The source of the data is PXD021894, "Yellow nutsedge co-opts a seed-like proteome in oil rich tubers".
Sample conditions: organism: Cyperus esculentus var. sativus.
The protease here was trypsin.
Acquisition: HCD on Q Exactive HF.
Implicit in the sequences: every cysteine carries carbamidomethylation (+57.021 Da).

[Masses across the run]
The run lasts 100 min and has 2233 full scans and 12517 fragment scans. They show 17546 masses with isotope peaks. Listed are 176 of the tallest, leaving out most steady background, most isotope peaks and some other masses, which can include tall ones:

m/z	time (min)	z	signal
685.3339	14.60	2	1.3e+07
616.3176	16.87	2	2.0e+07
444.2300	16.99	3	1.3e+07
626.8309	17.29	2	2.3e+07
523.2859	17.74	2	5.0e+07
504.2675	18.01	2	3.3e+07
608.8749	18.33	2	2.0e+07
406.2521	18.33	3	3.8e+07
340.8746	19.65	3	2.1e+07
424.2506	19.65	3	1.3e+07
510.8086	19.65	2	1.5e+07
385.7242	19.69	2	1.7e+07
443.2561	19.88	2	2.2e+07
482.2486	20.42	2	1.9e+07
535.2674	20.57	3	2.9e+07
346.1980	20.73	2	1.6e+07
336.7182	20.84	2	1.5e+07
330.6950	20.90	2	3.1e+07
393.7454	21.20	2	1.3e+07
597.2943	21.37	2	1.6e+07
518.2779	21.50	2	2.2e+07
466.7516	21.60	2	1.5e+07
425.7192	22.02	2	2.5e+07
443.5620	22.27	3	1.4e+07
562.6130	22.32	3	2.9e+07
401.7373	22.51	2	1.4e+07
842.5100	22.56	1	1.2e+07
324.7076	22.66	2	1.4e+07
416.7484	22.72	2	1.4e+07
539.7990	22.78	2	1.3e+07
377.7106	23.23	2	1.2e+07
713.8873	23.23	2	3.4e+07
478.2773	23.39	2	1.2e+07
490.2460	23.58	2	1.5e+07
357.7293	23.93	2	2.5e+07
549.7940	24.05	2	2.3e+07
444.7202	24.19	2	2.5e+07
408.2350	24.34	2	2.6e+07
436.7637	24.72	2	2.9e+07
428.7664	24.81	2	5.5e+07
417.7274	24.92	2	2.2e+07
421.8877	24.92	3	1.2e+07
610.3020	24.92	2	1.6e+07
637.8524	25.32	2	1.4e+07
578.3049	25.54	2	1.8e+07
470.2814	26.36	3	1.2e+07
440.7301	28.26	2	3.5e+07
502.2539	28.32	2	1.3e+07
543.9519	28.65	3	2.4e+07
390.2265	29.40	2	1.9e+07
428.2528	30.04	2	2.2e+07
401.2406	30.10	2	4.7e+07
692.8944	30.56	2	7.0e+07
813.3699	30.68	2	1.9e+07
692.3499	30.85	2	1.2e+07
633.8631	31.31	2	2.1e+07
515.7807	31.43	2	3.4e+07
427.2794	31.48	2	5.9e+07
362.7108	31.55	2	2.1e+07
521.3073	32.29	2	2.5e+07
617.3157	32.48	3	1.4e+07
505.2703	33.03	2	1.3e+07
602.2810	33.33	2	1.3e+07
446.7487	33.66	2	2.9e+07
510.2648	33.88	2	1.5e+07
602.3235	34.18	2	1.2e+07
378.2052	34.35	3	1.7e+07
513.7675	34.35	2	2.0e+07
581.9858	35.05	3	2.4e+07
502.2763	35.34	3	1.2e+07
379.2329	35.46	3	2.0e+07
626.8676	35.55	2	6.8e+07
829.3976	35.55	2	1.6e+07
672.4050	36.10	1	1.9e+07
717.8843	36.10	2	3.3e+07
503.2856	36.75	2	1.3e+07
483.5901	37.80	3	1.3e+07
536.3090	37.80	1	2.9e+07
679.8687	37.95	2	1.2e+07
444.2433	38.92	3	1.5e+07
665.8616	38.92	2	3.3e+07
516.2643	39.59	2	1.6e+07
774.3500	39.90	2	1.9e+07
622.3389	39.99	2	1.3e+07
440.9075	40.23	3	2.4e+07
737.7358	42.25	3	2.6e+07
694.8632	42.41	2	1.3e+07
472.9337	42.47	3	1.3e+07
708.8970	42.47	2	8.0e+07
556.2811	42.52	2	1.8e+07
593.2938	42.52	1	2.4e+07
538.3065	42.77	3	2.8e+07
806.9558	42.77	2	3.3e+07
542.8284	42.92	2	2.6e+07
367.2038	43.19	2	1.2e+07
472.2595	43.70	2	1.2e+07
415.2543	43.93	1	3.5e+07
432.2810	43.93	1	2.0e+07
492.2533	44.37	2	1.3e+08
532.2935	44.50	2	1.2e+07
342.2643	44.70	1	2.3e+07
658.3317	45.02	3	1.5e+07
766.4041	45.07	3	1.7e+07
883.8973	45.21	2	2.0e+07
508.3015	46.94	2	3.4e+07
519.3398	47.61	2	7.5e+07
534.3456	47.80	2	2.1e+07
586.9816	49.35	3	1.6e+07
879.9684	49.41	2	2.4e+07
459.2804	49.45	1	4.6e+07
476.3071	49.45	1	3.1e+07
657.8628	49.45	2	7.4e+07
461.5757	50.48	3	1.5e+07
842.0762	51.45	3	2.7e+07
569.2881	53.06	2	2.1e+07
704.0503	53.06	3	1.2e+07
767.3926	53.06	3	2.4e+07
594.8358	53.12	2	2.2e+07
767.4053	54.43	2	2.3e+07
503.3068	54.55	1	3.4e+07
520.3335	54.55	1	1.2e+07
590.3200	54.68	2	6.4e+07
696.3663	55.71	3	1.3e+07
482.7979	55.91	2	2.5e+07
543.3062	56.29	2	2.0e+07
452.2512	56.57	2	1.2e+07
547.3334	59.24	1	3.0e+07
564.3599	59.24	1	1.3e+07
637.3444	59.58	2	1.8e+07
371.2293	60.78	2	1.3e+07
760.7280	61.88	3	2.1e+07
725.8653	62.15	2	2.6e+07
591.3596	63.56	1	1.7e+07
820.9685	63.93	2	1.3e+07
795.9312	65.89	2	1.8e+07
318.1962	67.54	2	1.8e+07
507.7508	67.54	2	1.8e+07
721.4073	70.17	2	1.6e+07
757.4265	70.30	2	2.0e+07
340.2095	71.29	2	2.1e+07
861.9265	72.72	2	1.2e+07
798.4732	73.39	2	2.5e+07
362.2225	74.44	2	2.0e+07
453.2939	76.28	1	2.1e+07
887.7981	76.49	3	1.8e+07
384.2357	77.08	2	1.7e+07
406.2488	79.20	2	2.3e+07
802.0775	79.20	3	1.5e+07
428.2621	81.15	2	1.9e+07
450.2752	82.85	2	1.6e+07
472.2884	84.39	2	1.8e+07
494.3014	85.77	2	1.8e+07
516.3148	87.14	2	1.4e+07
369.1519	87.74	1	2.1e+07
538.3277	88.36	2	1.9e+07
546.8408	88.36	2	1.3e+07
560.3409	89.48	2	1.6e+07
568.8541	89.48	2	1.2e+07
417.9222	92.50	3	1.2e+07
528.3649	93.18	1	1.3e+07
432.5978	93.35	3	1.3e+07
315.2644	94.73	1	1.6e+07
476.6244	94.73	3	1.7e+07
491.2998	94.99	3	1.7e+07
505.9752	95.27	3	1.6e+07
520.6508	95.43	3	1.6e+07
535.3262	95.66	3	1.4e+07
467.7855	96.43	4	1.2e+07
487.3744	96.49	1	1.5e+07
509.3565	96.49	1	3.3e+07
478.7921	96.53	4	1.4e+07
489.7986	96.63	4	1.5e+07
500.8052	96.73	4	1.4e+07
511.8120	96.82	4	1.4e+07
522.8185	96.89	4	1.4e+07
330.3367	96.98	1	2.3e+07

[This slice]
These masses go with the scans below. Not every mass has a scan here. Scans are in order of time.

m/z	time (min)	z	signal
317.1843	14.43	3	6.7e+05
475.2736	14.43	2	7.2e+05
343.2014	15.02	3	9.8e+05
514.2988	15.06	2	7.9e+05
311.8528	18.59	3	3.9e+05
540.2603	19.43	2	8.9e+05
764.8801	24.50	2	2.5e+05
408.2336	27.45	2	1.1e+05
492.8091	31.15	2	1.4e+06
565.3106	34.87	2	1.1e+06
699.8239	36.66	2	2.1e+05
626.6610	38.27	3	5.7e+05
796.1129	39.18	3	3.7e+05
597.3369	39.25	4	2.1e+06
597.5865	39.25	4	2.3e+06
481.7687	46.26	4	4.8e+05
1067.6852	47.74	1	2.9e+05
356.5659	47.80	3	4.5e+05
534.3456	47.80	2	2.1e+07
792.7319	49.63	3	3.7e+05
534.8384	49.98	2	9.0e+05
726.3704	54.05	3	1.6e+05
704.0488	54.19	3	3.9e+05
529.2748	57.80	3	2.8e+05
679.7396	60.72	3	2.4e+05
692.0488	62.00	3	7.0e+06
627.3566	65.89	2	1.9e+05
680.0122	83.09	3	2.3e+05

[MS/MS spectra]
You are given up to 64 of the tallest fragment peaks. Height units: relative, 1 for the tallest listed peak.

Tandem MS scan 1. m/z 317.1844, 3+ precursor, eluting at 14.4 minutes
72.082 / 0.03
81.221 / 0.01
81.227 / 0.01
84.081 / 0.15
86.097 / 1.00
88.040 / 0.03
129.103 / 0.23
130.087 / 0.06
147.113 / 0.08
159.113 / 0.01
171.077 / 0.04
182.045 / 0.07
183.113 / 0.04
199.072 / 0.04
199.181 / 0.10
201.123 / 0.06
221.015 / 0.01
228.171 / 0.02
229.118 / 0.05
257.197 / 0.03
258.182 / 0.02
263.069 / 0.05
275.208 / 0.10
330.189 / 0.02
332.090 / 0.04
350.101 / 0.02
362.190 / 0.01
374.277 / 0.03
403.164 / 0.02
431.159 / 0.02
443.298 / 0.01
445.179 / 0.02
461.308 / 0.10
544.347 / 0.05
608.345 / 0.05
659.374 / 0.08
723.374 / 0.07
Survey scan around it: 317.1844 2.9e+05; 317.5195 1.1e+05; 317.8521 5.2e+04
First choice: LIDM[Oxidation]SVKK
Match confidence: 0.99
Alternative assignments: none
Fragment matches: 86.097 is L/I immonium, 129.103 is y1-18, 84.081 is K-17 immonium, 275.208 is y2, 461.308 is y4, 199.181 is a2, 147.113 is y1, 659.374 is y6-64, 723.374 is y6, 130.087 is y1-17, 201.123 is internal ID-28, 544.347 is y5-64, 608.345 is y5, 263.069 is internal DM[Oxidation], 229.118 is internal ID, 332.090 is internal DM[Oxidation]S-18, 257.197 is y2-18, 72.082 is V immonium, 88.040 is D immonium, 374.277 is y3, 350.101 is internal DM[Oxidation]S, 330.189 is y6-64(2+), 228.171 is internal VK, 258.182 is y2-17, 443.298 is y4-18, 362.190 is y6(2+)

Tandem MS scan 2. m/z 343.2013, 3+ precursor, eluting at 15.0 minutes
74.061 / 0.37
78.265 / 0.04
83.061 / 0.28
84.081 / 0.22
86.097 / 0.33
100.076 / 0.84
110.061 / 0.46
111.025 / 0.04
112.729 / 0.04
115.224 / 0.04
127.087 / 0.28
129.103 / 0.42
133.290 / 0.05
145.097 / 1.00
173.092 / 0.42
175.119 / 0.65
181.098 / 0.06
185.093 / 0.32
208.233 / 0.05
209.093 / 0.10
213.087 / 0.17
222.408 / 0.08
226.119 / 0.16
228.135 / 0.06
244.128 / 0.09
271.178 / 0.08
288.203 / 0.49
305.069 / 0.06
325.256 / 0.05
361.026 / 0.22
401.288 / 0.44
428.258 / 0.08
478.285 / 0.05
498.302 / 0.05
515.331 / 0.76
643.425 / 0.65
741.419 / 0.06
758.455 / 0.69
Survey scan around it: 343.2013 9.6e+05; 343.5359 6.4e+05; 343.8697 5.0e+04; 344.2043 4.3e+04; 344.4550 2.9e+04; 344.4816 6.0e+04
First choice: ATPDKNLIR
Match confidence: 0.99
Alternative assignments: none
Fragment matches: 145.097 is a2, 515.331 is y4, 758.455 is y6, 643.425 is y5, 175.119 is y1, 288.203 is y2, 401.288 is y3, 173.092 is b2, 74.061 is T immonium, 86.097 is L/I immonium, 185.093 is internal PD-28, 84.081 is K-17 immonium, 213.087 is internal PD, 244.128 is internal DK, 428.258 is y7(2+), 271.178 is y2-17, 741.419 is y6-17, 228.135 is internal NL, 498.302 is y4-17

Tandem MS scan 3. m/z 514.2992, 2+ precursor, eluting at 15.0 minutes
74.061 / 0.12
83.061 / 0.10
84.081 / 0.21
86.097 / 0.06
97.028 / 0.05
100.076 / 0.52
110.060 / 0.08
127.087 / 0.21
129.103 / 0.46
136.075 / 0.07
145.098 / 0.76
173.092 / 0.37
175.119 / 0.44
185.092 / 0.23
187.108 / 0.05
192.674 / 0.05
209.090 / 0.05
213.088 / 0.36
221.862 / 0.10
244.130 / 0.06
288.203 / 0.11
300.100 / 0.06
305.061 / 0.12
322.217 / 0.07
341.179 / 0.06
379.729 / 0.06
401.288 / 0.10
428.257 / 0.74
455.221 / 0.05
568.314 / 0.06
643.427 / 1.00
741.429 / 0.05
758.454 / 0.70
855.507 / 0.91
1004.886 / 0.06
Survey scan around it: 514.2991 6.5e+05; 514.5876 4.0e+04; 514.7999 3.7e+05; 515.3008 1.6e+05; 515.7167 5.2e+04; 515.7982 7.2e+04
The same neutral mass as scan 2, in a different charge state and at about the same time. The peaks in common include scan 2's b2, y1, y2, y3, y5, y6 and y7(2+).
First choice: ATPDKNLIR
Match confidence: 0.98
Alternative assignments: none
Fragment matches: 643.427 is y5, 855.507 is y7, 145.098 is a2, 428.257 is y7(2+), 758.454 is y6, 175.119 is y1, 173.092 is b2, 213.088 is internal PD, 185.092 is internal PD-28, 84.081 is K-17 immonium, 74.061 is T immonium, 288.203 is y2, 401.288 is y3, 322.217 is y5(2+), 379.729 is y6(2+), 568.314 is internal PDKNL, 86.097 is L/I immonium, 244.130 is internal DK, 741.429 is y6-17

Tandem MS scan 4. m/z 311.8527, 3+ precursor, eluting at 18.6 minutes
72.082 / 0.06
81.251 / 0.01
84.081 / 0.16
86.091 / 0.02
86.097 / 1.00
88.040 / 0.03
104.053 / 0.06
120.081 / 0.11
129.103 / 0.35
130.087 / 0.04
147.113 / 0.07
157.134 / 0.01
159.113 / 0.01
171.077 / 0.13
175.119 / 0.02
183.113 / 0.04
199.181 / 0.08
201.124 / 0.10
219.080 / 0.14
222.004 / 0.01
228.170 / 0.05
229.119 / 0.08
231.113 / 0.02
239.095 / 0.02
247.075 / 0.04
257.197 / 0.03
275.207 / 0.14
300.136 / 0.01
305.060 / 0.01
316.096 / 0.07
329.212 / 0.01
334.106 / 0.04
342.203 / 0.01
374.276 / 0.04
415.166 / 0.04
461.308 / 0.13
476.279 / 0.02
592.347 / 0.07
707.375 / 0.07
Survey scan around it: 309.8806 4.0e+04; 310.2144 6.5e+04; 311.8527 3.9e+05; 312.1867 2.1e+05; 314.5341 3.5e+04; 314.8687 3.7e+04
Relative to scan 1, the neutral mass is about 16.00 Da lighter. The peaks in common include that scan's y1, y2, y3 and y4. Shifted by that mass: scan 1's y5 to 592.347, y6 to 707.375.
First choice: LIDMSVKK
Match confidence: 0.99
Alternative assignments: none
Fragment matches: 86.097 is L/I immonium, 129.103 is y1-18, 84.081 is K-17 immonium, 275.207 is y2, 219.080 is internal MS, 461.308 is y4, 201.124 is internal ID-28, 199.181 is a2, 229.119 is internal ID, 707.375 is y6, 592.347 is y5, 147.113 is y1, 316.096 is internal DMS-18, 104.053 is M immonium, 72.082 is V immonium, 228.170 is internal VK, 247.075 is internal DM, 374.276 is y3, 130.087 is y1-17, 334.106 is internal DMS, 257.197 is y2-18, 88.040 is D immonium, 342.203 is b3

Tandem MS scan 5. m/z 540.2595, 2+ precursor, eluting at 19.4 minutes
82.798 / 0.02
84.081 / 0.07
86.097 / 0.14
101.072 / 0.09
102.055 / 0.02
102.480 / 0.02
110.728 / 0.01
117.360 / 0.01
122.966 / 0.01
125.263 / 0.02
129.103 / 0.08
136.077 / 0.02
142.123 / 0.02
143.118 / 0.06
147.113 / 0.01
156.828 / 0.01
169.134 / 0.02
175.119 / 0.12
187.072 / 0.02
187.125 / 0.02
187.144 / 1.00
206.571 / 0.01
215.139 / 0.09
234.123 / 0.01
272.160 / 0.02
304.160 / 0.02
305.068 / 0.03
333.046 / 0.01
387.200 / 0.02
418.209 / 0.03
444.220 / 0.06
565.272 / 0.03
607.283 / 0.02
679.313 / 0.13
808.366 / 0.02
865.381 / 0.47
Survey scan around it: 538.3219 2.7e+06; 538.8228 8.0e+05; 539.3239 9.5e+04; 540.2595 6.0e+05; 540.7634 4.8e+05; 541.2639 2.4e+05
First choice: TLGENFNER
Match confidence: 0.99
Alternative assignments: none
Fragment matches: 187.144 is a2, 865.381 is y7, 86.097 is L/I immonium, 679.313 is y5, 175.119 is y1, 215.139 is b2, 565.272 is y4, 418.209 is y3, 187.072 is internal GE, 304.160 is y2, 808.366 is y6, 272.160 is b3, 102.055 is E immonium

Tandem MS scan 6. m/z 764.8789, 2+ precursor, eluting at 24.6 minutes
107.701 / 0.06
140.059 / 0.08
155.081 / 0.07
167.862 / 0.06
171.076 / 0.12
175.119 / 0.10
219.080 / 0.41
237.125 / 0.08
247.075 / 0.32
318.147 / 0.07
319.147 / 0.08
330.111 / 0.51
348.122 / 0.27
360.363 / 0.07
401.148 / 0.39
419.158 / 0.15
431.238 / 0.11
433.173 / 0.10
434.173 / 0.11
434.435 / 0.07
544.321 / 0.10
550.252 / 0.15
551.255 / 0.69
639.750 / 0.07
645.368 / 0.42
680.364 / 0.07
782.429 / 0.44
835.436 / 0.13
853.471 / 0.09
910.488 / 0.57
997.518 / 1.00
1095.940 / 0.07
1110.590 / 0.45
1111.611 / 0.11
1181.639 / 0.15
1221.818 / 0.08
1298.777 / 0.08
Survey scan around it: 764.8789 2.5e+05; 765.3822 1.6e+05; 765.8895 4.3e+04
First choice: DMTALSGAHTLGQAR
Match confidence: 0.99
Alternative assignments: none
Fragment matches: 997.518 is y10, 910.488 is y9, 330.111 is b3-18, 1110.590 is y11, 782.429 is y7, 645.368 is y6, 219.080 is a2, 401.148 is b4-18, 247.075 is b2, 348.122 is b3, 1181.639 is y12, 419.158 is b4, 431.238 is y4, 175.119 is y1, 544.321 is y5, 853.471 is y8

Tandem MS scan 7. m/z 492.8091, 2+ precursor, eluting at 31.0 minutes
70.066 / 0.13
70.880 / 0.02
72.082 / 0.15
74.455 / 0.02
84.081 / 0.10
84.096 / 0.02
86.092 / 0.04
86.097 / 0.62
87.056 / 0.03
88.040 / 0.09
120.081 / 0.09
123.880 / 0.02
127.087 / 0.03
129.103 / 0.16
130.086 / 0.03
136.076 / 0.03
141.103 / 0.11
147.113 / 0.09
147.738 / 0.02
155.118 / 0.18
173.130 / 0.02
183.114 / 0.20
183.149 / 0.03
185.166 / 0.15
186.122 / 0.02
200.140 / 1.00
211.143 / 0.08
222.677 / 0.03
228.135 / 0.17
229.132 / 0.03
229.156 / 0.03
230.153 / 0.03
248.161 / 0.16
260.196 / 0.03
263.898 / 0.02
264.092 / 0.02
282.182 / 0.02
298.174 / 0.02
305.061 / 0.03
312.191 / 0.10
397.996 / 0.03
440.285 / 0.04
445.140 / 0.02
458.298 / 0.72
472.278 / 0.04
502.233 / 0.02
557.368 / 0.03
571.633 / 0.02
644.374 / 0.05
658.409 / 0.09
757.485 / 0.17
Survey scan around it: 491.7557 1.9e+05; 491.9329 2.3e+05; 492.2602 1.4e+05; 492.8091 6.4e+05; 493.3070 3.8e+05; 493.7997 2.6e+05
First choice: NLVTVPLTK
Match confidence: 0.99
Alternative assignments: none
Fragment matches: 200.140 is a2, 458.298 is y4, 86.097 is L/I immonium, 757.485 is y7, 228.135 is b2, 248.161 is y2, 129.103 is y1-18, 72.082 is V immonium, 70.066 is P immonium, 84.081 is K-17 immonium, 312.191 is internal PLT, 658.409 is y6, 147.113 is y1, 211.143 is internal PL, 440.285 is y4-18, 130.086 is y1-17, 230.153 is y2-18, 87.056 is a1, 557.368 is y5, 183.149 is internal PL-28, 298.174 is internal TVP

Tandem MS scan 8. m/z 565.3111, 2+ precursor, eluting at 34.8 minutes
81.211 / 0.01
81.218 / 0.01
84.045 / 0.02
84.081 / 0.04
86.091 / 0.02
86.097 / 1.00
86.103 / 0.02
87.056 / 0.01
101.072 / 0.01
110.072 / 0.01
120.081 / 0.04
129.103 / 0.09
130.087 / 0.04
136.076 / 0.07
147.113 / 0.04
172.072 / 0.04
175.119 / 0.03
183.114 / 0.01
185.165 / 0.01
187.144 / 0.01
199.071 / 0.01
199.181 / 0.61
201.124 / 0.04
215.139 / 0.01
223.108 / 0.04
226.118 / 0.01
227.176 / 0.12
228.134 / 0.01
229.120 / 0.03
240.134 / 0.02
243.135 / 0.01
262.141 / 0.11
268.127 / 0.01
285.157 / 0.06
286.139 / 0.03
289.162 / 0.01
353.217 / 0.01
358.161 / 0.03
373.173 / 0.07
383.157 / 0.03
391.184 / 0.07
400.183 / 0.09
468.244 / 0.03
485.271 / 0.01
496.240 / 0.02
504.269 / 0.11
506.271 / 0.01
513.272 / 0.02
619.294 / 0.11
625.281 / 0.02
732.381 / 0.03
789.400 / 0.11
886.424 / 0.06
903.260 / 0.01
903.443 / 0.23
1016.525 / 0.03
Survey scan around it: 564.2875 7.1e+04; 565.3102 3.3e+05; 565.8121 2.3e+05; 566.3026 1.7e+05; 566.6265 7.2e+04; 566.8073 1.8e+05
First choice: IINGLDLEDK
Match confidence: 0.99
Alternative assignments: none
Fragment matches: 86.097 is L/I immonium, 199.181 is a2, 903.443 is y8, 227.176 is b2, 504.269 is y4, 789.400 is y7, 262.141 is y2, 619.294 is y5, 129.103 is y1-18, 400.183 is internal NGLD, 391.184 is y3, 373.173 is y3-18, 285.157 is internal ING, 886.424 is y8-17, 84.081 is K-17 immonium, 130.087 is y1-17, 201.124 is internal LD-28, 147.113 is y1, 172.072 is internal NG, 1016.525 is y9, 286.139 is internal GLD, 732.381 is y6, 358.161 is internal DLE, 229.120 is internal LD, 84.045 is E-18 immonium, 228.134 is internal IN, 243.135 is internal LE, 215.139 is internal LE-28, 87.056 is N immonium

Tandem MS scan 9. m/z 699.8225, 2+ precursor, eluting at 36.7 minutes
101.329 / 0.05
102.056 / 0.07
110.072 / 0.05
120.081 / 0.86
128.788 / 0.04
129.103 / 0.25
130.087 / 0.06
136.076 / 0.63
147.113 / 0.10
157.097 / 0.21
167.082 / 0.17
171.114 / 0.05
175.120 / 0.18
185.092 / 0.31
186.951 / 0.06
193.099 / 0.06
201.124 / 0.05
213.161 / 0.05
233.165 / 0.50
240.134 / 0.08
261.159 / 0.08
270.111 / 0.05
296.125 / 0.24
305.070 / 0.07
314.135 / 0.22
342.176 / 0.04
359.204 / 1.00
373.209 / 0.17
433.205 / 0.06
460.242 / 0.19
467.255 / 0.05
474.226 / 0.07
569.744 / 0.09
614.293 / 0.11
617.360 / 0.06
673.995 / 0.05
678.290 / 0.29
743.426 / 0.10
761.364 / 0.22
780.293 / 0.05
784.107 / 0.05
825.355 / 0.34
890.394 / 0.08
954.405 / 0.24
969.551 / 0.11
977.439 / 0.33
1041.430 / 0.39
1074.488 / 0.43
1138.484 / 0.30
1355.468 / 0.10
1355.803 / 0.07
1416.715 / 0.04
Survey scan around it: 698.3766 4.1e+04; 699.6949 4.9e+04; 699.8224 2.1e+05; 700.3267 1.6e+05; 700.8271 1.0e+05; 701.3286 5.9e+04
First choice: FLPSEFGM[Oxidation]DPSR
Match confidence: 0.99
Alternative assignments: none
Fragment matches: 359.204 is y3, 120.081 is F immonium, 233.165 is a2, 1074.488 is y10-64, 1041.430 is y9, 825.355 is y7, 977.439 is y9-64, 185.092 is internal PS, 1138.484 is y10, 678.290 is y6, 296.125 is internal PSE-18, 954.405 is y8, 314.135 is internal PSE, 157.097 is internal PS-28, 175.120 is y1, 167.082 is internal PS-18, 614.293 is y6-64, 569.744 is y10(2+), 890.394 is y8-64, 261.159 is b2, 102.056 is E immonium, 474.226 is y4, 342.176 is y3-17

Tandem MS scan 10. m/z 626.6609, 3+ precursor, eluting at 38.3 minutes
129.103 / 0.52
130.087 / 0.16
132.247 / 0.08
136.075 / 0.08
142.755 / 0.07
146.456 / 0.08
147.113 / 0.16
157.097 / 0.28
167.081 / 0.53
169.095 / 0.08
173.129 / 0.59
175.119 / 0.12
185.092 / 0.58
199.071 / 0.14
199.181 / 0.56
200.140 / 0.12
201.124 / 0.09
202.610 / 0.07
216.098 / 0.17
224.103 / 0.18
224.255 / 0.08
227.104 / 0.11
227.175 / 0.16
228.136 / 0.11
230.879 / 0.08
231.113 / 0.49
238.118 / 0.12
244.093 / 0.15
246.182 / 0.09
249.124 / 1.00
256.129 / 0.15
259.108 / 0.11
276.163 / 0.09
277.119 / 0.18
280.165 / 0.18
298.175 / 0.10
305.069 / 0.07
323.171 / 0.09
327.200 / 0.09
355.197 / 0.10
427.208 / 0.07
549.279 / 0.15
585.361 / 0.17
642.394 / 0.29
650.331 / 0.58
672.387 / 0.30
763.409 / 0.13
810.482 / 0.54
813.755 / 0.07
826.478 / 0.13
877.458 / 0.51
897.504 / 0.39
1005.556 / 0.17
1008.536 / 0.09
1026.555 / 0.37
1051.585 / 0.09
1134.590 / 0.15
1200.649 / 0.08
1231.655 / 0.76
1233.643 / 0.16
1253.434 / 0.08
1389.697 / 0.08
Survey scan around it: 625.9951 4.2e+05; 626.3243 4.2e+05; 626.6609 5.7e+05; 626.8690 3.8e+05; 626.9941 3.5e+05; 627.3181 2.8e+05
First choice: EFAPSIPEKNITCLTR selected as M+2
Match confidence: 0.99
Alternative assignments: none
Fragment matches: 249.124 is a2, 1231.655 is y10, 650.331 is y5, 877.458 is y7, 277.119 is b2, 280.165 is internal PSI-18, 1005.556 is y8, 549.279 is y4, 256.129 is internal APS, 1134.590 is y9, 763.409 is y6, 238.118 is internal APS-18, 175.119 is y1, 259.108 is b2-18, 298.175 is internal PSI, 355.197 is internal PEK, 276.163 is y2

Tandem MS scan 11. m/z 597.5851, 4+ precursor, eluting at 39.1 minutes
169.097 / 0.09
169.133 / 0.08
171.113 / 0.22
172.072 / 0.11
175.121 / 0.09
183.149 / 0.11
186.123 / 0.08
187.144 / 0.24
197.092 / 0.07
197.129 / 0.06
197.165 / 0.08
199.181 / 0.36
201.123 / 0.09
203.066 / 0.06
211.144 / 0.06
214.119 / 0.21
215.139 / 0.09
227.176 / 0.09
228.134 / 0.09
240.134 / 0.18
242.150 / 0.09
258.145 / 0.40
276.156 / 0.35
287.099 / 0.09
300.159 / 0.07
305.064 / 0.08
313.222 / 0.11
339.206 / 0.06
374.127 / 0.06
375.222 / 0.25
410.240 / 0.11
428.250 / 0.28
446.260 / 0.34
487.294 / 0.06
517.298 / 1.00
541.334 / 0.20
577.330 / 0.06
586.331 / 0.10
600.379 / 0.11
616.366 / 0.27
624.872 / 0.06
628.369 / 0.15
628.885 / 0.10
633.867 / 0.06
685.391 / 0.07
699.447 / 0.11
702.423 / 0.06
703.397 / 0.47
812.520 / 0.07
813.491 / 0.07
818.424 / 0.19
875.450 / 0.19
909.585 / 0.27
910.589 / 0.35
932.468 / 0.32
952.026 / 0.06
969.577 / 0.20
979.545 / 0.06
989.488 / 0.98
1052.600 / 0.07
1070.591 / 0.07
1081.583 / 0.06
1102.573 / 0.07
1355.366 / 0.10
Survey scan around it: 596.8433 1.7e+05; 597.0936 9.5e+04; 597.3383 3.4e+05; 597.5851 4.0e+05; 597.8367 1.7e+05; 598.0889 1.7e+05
First choice: KLADLSGKGVTTIIGGGDSVAAVEK selected as M+1
Match confidence: 0.99
Alternative assignments: none
Fragment matches: 517.298 is y5, 989.488 is y11, 703.397 is y7, 258.145 is y2-18, 199.181 is internal II-28, 276.156 is y2, 446.260 is y4, 932.468 is y10, 428.250 is b4, 616.366 is y6, 375.222 is y3, 187.144 is internal TI-28, 171.113 is internal IG, 541.334 is b5, 969.577 is b10, 875.450 is y9, 818.424 is y8, 628.369 is b6, 172.072 is internal GGG, 410.240 is b4-18, 313.222 is b3, 586.331 is b12(2+), 227.176 is internal II, 228.134 is internal IGG, 287.099 is internal GGGD, 201.123 is internal LS, 242.150 is internal VAA, 215.139 is internal TI, 186.123 is internal GK, 813.491 is b8, 685.391 is b7, 1102.573 is y12, 1052.600 is b11-18, 203.066 is internal DS, 197.129 is internal TI-18, 577.330 is b12-18(2+), 633.867 is b13-18(2+)

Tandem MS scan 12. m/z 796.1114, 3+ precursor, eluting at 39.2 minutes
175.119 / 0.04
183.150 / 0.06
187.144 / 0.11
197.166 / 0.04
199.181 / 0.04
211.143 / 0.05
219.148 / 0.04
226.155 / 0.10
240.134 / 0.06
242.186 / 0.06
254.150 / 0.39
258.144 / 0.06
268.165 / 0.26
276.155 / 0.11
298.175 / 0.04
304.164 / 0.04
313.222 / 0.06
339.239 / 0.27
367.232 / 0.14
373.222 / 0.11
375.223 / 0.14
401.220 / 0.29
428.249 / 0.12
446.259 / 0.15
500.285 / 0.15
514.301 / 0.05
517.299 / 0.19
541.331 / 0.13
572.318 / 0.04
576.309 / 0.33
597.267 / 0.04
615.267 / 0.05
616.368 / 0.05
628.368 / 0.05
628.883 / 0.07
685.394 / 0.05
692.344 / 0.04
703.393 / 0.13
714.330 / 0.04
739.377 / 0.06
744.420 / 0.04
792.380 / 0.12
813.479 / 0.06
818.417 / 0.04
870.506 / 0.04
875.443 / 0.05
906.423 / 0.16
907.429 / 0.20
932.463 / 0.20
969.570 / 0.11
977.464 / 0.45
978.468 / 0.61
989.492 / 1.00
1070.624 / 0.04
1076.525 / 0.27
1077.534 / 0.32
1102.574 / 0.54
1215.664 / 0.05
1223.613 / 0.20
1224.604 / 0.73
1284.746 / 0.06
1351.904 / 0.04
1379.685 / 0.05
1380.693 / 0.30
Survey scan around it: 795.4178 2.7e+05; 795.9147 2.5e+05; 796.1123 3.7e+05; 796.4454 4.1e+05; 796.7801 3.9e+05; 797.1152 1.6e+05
First choice: KLADLSGKGVTTIIGGGDSVAAVEK
Match confidence: 0.99
Alternative assignments: none
Fragment matches: 989.492 is y11, 1102.574 is y12, 932.463 is y10, 517.299 is y5, 446.259 is y4, 375.223 is y3, 703.393 is y7, 541.331 is b5, 428.249 is b4, 969.570 is b10, 276.155 is y2, 258.144 is y2-18, 313.222 is b3, 813.479 is b8, 1284.746 is b13, 242.186 is b2, 685.394 is b7, 875.443 is y9, 616.368 is y6, 1215.664 is y13, 628.368 is b6, 818.417 is y8, 1070.624 is b11, 870.506 is b9

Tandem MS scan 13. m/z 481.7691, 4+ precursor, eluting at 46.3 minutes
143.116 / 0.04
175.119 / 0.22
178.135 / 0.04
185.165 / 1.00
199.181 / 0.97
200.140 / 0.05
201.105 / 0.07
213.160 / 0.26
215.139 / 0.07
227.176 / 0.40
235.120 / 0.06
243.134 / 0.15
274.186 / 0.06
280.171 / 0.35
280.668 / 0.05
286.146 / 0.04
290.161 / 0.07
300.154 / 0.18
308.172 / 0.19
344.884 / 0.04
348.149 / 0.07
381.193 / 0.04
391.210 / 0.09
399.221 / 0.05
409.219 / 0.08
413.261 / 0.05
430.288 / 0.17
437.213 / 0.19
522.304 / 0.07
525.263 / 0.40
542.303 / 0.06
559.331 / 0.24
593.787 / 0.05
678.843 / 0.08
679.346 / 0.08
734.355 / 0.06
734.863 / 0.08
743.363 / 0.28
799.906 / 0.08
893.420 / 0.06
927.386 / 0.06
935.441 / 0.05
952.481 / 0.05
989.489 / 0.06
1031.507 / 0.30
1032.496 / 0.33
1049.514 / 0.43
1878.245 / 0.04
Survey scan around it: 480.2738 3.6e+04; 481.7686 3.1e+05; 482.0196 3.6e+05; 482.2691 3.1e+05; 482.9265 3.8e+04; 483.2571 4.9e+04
First choice: ILVIEGLHPMFDERVR
Match confidence: 0.99
Alternative assignments: none
Fragment matches: 185.165 is internal LV-28, 199.181 is a2, 1049.514 is y8, 525.263 is y8(2+), 227.176 is b2, 280.171 is y4(2+), 1032.496 is y8-17, 1031.507 is y8-18, 743.363 is y12(2+), 213.160 is internal LV, 559.331 is y4, 175.119 is y1, 308.172 is internal GLH, 437.213 is internal EGLH, 300.154 is internal IEG, 430.288 is y3, 243.134 is internal IE, 799.906 is y13(2+), 678.843 is y11(2+), 679.346 is y11(2+) iso1, 734.863 is y12-17(2+), 215.139 is internal IE-28, 734.355 is y12-18(2+), 274.186 is y2, 542.303 is y4-17, 235.120 is internal HP, 593.787 is y9(2+), 399.221 is internal VIEG, 935.441 is y7-17, 952.481 is y7, 413.261 is y3-17

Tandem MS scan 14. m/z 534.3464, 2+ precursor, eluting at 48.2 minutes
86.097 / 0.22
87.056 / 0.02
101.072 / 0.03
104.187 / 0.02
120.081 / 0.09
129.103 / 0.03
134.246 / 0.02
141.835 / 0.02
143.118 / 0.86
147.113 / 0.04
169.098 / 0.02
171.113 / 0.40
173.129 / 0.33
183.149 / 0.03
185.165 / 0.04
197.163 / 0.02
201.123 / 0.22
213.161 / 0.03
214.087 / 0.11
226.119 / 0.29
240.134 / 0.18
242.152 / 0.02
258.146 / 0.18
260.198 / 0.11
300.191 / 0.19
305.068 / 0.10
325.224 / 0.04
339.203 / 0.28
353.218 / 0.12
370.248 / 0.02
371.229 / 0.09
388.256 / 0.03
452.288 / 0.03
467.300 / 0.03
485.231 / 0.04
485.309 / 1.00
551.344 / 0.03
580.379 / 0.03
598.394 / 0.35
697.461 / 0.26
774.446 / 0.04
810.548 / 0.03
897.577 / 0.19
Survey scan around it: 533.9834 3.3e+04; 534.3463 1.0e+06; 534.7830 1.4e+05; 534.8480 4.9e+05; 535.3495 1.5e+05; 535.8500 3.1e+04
First choice: AVSLVLPQLK
Match confidence: 0.99
Alternative assignments: none
Fragment matches: 485.309 is y4, 143.118 is a2, 171.113 is b2, 598.394 is y5, 173.129 is internal SL-28, 226.119 is internal PQ, 339.203 is internal LPQ, 697.461 is y6, 86.097 is L/I immonium, 201.123 is internal SL, 897.577 is y8, 300.191 is internal VSL, 240.134 is b3-18, 258.146 is b3, 353.218 is b4-18, 260.198 is y2, 371.229 is b4, 185.165 is internal LV-28, 147.113 is y1, 129.103 is y1-18, 213.161 is internal LV, 388.256 is y3, 101.072 is Q immonium, 452.288 is b5-18, 810.548 is y7, 467.300 is y4-18, 370.248 is y3-18, 242.152 is internal QL

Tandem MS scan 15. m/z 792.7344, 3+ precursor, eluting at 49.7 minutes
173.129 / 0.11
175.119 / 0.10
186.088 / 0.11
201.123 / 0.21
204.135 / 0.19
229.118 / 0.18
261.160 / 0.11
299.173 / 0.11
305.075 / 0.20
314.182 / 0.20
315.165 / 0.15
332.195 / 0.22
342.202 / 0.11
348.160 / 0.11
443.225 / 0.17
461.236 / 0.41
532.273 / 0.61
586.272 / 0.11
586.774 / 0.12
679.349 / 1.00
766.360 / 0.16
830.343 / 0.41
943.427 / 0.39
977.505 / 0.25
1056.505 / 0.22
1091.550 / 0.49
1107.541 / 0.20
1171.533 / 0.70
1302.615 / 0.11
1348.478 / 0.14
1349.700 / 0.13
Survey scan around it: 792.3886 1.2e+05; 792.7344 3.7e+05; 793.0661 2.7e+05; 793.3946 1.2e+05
First choice: GPGM[Oxidation]ERADLLDINGQIFAEQGK selected as M+1
Match confidence: 0.95
Alternative assignments: none
Fragment matches: 679.349 is y6, 1171.533 is b11, 532.273 is y5, 1091.550 is y10, 461.236 is y4, 830.343 is b8, 943.427 is b9, 977.505 is y9, 1056.505 is b10, 332.195 is y3, 201.123 is internal DL-28, 314.182 is y3-18, 1107.541 is b11-64, 204.135 is y2, 229.118 is internal DL, 443.225 is y4-18, 315.165 is y3-17, 586.774 is b11(2+) iso1, 1302.615 is y12-17, 586.272 is b11(2+), 261.160 is internal IF, 186.088 is internal GQ, 342.202 is internal DLL, 299.173 is internal GQI

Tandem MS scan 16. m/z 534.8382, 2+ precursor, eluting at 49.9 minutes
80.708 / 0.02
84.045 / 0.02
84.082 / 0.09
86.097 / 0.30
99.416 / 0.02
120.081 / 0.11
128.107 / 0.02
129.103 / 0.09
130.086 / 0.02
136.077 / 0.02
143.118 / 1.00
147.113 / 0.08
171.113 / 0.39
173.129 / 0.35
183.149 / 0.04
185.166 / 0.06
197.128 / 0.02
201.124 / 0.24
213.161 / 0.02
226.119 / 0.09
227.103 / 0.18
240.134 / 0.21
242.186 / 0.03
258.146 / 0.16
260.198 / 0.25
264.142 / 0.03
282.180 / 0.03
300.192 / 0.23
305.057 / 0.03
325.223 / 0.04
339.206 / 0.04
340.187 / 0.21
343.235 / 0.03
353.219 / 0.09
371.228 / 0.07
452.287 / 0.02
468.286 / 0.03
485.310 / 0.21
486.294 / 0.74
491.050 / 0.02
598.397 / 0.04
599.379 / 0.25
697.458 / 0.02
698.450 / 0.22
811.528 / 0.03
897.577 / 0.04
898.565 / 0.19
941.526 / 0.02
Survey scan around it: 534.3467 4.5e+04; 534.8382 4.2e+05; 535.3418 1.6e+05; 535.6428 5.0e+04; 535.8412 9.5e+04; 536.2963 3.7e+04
Against scan 14, the neutral mass is about 0.98 Da heavier. The peaks in common include that scan's b2, b3, b4, y1 and y2. Shifted by that mass: scan 14's y4 to 486.294, y5 to 599.379, y6 to 698.450, y7 to 811.528, y8 to 898.565.
First choice: AVSLVLPQ[Deamidated]LK
Match confidence: 0.98
Alternative assignments: none
Fragment matches: 143.118 is a2, 486.294 is y4, 171.113 is b2, 173.129 is internal SL-28, 86.097 is L/I immonium, 260.198 is y2, 599.379 is y5, 201.124 is internal SL, 300.192 is y5(2+), 698.450 is y6, 240.134 is b3-18, 340.187 is internal LPQ[Deamidated], 898.565 is y8, 227.103 is internal PQ[Deamidated], 258.146 is b3, 353.219 is b4-18, 84.082 is K-17 immonium, 129.103 is y1-18, 147.113 is y1, 371.228 is b4, 185.166 is internal LV-28, 811.528 is y7, 242.186 is y2-18, 468.286 is y4-18, 343.235 is a4, 452.287 is b5-18, 130.086 is y1-17, 213.161 is internal LV

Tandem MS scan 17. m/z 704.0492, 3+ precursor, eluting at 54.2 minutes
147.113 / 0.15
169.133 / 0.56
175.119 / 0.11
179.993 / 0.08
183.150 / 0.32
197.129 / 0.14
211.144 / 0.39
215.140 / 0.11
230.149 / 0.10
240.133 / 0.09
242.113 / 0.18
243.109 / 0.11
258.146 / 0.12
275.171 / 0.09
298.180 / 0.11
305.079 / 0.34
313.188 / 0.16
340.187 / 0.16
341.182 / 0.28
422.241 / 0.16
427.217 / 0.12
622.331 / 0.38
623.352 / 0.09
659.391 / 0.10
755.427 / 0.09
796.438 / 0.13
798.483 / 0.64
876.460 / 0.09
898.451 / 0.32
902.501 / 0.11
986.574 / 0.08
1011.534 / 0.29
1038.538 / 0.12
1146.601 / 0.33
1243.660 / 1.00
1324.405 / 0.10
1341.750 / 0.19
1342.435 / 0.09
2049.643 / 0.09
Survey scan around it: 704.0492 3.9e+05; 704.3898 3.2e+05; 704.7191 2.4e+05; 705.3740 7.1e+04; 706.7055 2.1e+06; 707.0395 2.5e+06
First choice: unknown

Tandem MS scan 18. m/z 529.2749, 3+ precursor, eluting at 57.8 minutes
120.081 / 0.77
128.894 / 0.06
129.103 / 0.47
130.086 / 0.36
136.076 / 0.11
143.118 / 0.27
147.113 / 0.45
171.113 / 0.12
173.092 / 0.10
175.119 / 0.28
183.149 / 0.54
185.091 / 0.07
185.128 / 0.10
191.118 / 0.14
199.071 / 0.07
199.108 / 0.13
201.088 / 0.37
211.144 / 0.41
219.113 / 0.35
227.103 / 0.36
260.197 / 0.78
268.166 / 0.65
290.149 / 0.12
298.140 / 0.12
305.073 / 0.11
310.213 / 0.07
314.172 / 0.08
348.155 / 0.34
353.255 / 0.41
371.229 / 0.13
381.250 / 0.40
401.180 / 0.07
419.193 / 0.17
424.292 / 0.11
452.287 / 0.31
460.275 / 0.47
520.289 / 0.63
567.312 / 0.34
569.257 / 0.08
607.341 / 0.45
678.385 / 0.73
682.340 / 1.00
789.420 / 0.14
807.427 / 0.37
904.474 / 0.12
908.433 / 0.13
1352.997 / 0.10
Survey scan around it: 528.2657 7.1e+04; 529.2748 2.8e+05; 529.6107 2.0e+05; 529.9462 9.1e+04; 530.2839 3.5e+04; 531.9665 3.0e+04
First choice: PLGLADDPEAFAELK
Match confidence: 0.99
Alternative assignments: none
Fragment matches: 682.340 is b7, 260.197 is y2, 120.081 is F immonium, 678.385 is y6, 268.166 is b3, 183.149 is a2, 129.103 is y1-18, 460.275 is y4, 607.341 is y5, 147.113 is y1, 211.144 is b2, 353.255 is a4, 381.250 is b4, 807.427 is y7, 201.088 is internal EA, 130.086 is y1-17, 227.103 is internal PE, 219.113 is internal AF, 567.312 is b6, 348.155 is internal EAF, 452.287 is b5, 143.118 is internal LG-28, 419.193 is internal EAFA, 191.118 is internal AF-28, 789.420 is y7-18, 199.108 is internal PE-28, 371.229 is y3-18, 908.433 is b9, 298.140 is internal PEA, 904.474 is y8, 171.113 is internal LG, 290.149 is internal AFA, 424.292 is a5, 173.092 is internal EA-28, 185.128 is internal LA, 314.172 is internal AEL

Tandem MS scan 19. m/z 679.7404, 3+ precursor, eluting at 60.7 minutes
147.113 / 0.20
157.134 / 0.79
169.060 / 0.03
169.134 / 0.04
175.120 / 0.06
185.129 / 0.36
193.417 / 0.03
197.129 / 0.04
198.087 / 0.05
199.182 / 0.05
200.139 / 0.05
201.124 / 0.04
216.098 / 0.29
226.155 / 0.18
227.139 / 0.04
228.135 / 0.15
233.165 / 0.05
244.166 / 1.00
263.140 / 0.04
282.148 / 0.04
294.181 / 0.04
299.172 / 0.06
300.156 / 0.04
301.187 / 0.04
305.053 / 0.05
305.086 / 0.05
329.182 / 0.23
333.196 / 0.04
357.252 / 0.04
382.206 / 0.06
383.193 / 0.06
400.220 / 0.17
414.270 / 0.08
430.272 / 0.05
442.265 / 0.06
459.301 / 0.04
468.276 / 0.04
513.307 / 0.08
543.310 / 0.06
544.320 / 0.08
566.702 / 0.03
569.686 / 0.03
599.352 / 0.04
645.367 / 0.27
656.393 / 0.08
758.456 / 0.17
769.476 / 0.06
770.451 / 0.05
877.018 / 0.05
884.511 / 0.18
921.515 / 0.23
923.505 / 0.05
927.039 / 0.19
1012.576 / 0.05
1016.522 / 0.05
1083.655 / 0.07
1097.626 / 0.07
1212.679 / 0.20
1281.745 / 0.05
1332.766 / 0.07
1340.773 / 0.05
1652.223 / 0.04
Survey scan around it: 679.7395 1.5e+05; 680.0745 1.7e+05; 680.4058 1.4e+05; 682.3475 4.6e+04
First choice: ALTNLALKEAKDLIEGLPK
Match confidence: 0.98
Alternative assignments: none
Fragment matches: 244.166 is y2, 157.134 is a2, 185.129 is b2, 216.098 is internal TN, 329.182 is internal LTN, 147.113 is y1, 1212.679 is y11, 927.039 is y17(2+), 884.511 is y8, 226.155 is y2-18, 400.220 is b4, 228.135 is internal NL, 414.270 is y4, 513.307 is b5, 656.393 is y6, 1083.655 is y10, 382.206 is b4-18, 442.265 is internal LTNL, 543.310 is y5, 383.193 is b4-17, 299.172 is internal NLA, 769.476 is y7, 200.139 is internal AK, 1340.773 is y12, 198.087 is internal TN-18, 282.148 is internal IEG-18, 300.156 is internal IEG, 227.139 is y2-17, 357.252 is y3

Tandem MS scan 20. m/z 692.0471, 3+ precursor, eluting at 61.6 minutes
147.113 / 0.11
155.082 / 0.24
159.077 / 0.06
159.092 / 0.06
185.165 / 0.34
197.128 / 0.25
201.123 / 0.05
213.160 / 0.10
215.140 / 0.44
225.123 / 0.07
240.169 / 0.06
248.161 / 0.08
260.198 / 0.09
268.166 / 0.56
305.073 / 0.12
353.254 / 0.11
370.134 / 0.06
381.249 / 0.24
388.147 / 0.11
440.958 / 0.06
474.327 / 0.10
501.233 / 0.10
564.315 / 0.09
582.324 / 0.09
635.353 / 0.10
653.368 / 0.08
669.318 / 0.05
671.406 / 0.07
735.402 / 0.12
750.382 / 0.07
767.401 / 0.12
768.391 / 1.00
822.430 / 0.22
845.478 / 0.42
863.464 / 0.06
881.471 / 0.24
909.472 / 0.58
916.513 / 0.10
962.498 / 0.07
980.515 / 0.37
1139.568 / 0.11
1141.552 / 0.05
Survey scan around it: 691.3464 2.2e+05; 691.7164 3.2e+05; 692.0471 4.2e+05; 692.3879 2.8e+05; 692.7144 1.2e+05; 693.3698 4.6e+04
First choice: none found

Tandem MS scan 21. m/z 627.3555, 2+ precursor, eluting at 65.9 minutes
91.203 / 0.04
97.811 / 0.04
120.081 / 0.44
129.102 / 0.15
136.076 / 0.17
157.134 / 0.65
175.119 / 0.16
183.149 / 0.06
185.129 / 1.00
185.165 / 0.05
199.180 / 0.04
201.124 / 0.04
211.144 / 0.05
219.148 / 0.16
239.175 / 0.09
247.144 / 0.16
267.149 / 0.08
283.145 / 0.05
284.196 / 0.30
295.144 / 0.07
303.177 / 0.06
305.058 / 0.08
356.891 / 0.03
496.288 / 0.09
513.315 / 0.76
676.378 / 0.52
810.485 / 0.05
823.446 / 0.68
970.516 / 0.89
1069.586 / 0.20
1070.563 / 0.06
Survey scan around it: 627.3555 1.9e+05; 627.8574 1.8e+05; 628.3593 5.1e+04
First choice: ALVFFYPLAGR
Match confidence: 0.99
Alternative assignments: none
Fragment matches: 185.129 is b2, 970.516 is y8, 513.315 is y5, 823.446 is y7, 157.134 is a2, 676.378 is y6, 120.081 is F immonium, 284.196 is b3, 1069.586 is y9, 136.076 is Y immonium, 247.144 is internal VF, 219.148 is internal VF-28, 175.119 is y1, 496.288 is y5-17, 267.149 is internal FF-28, 295.144 is internal FF, 303.177 is y3, 183.149 is internal PL-28, 211.144 is internal PL

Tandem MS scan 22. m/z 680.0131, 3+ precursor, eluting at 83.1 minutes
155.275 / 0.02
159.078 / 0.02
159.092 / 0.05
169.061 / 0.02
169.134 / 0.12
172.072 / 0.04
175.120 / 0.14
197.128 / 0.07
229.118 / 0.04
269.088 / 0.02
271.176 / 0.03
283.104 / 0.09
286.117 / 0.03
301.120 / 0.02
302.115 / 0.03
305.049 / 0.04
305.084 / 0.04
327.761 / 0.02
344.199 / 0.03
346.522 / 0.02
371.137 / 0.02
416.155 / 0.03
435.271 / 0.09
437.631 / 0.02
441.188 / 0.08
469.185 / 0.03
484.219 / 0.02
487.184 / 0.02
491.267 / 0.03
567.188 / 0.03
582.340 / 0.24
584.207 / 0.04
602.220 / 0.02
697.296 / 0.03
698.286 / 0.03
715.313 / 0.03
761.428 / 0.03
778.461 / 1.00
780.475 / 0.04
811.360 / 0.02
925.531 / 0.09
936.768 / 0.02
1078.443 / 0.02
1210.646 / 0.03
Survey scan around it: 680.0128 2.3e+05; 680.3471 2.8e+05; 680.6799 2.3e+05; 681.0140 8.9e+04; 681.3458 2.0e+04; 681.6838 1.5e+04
First choice: EGNWDLLGNNFPVFFIR
Match confidence: 0.99
Alternative assignments: none
Fragment matches: 778.461 is y6, 582.340 is y4, 175.120 is y1, 169.134 is internal PV-28, 283.104 is b3-18, 925.531 is y7, 435.271 is y3, 197.128 is internal PV, 159.092 is W immonium, 584.207 is b5-18, 172.072 is internal GN, 229.118 is internal DL, 344.199 is internal FPV, 469.185 is b4-18, 697.296 is b6-18, 416.155 is internal NWD, 1210.646 is y10, 271.176 is y2-17, 715.313 is b6, 491.267 is internal FPVF, 302.115 is internal WD, 698.286 is b6-17, 761.428 is y6-17, 286.117 is internal GNN, 602.220 is b5, 169.061 is b2-18, 159.078 is a2, 811.360 is b7-17, 301.120 is b3

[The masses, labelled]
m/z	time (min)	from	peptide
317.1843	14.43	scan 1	LIDM[Oxidation]SVKK
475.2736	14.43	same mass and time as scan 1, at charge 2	LIDM[Oxidation]SVKK
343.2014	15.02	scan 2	ATPDKNLIR
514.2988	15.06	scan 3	ATPDKNLIR
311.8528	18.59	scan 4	LIDMSVKK
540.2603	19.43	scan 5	TLGENFNER
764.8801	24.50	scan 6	DMTALSGAHTLGQAR
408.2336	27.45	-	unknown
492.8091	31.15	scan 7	NLVTVPLTK
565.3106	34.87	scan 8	IINGLDLEDK
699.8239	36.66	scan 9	FLPSEFGM[Oxidation]DPSR
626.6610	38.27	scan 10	EFAPSIPEKNITCLTR selected as M+2
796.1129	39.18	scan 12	KLADLSGKGVTTIIGGGDSVAAVEK
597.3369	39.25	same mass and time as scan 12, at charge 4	KLADLSGKGVTTIIGGGDSVAAVEK
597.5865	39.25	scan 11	KLADLSGKGVTTIIGGGDSVAAVEK selected as M+1
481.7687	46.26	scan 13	ILVIEGLHPMFDERVR
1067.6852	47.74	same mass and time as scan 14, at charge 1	AVSLVLPQLK
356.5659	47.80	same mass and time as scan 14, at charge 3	AVSLVLPQLK
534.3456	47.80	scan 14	AVSLVLPQLK
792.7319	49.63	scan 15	GPGM[Oxidation]ERADLLDINGQIFAEQGK selected as M+1
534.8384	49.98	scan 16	AVSLVLPQ[Deamidated]LK
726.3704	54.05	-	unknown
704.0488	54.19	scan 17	unknown
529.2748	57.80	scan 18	PLGLADDPEAFAELK
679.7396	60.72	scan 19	ALTNLALKEAKDLIEGLPK
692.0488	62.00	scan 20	unknown
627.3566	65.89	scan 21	ALVFFYPLAGR
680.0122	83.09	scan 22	EGNWDLLGNNFPVFFIR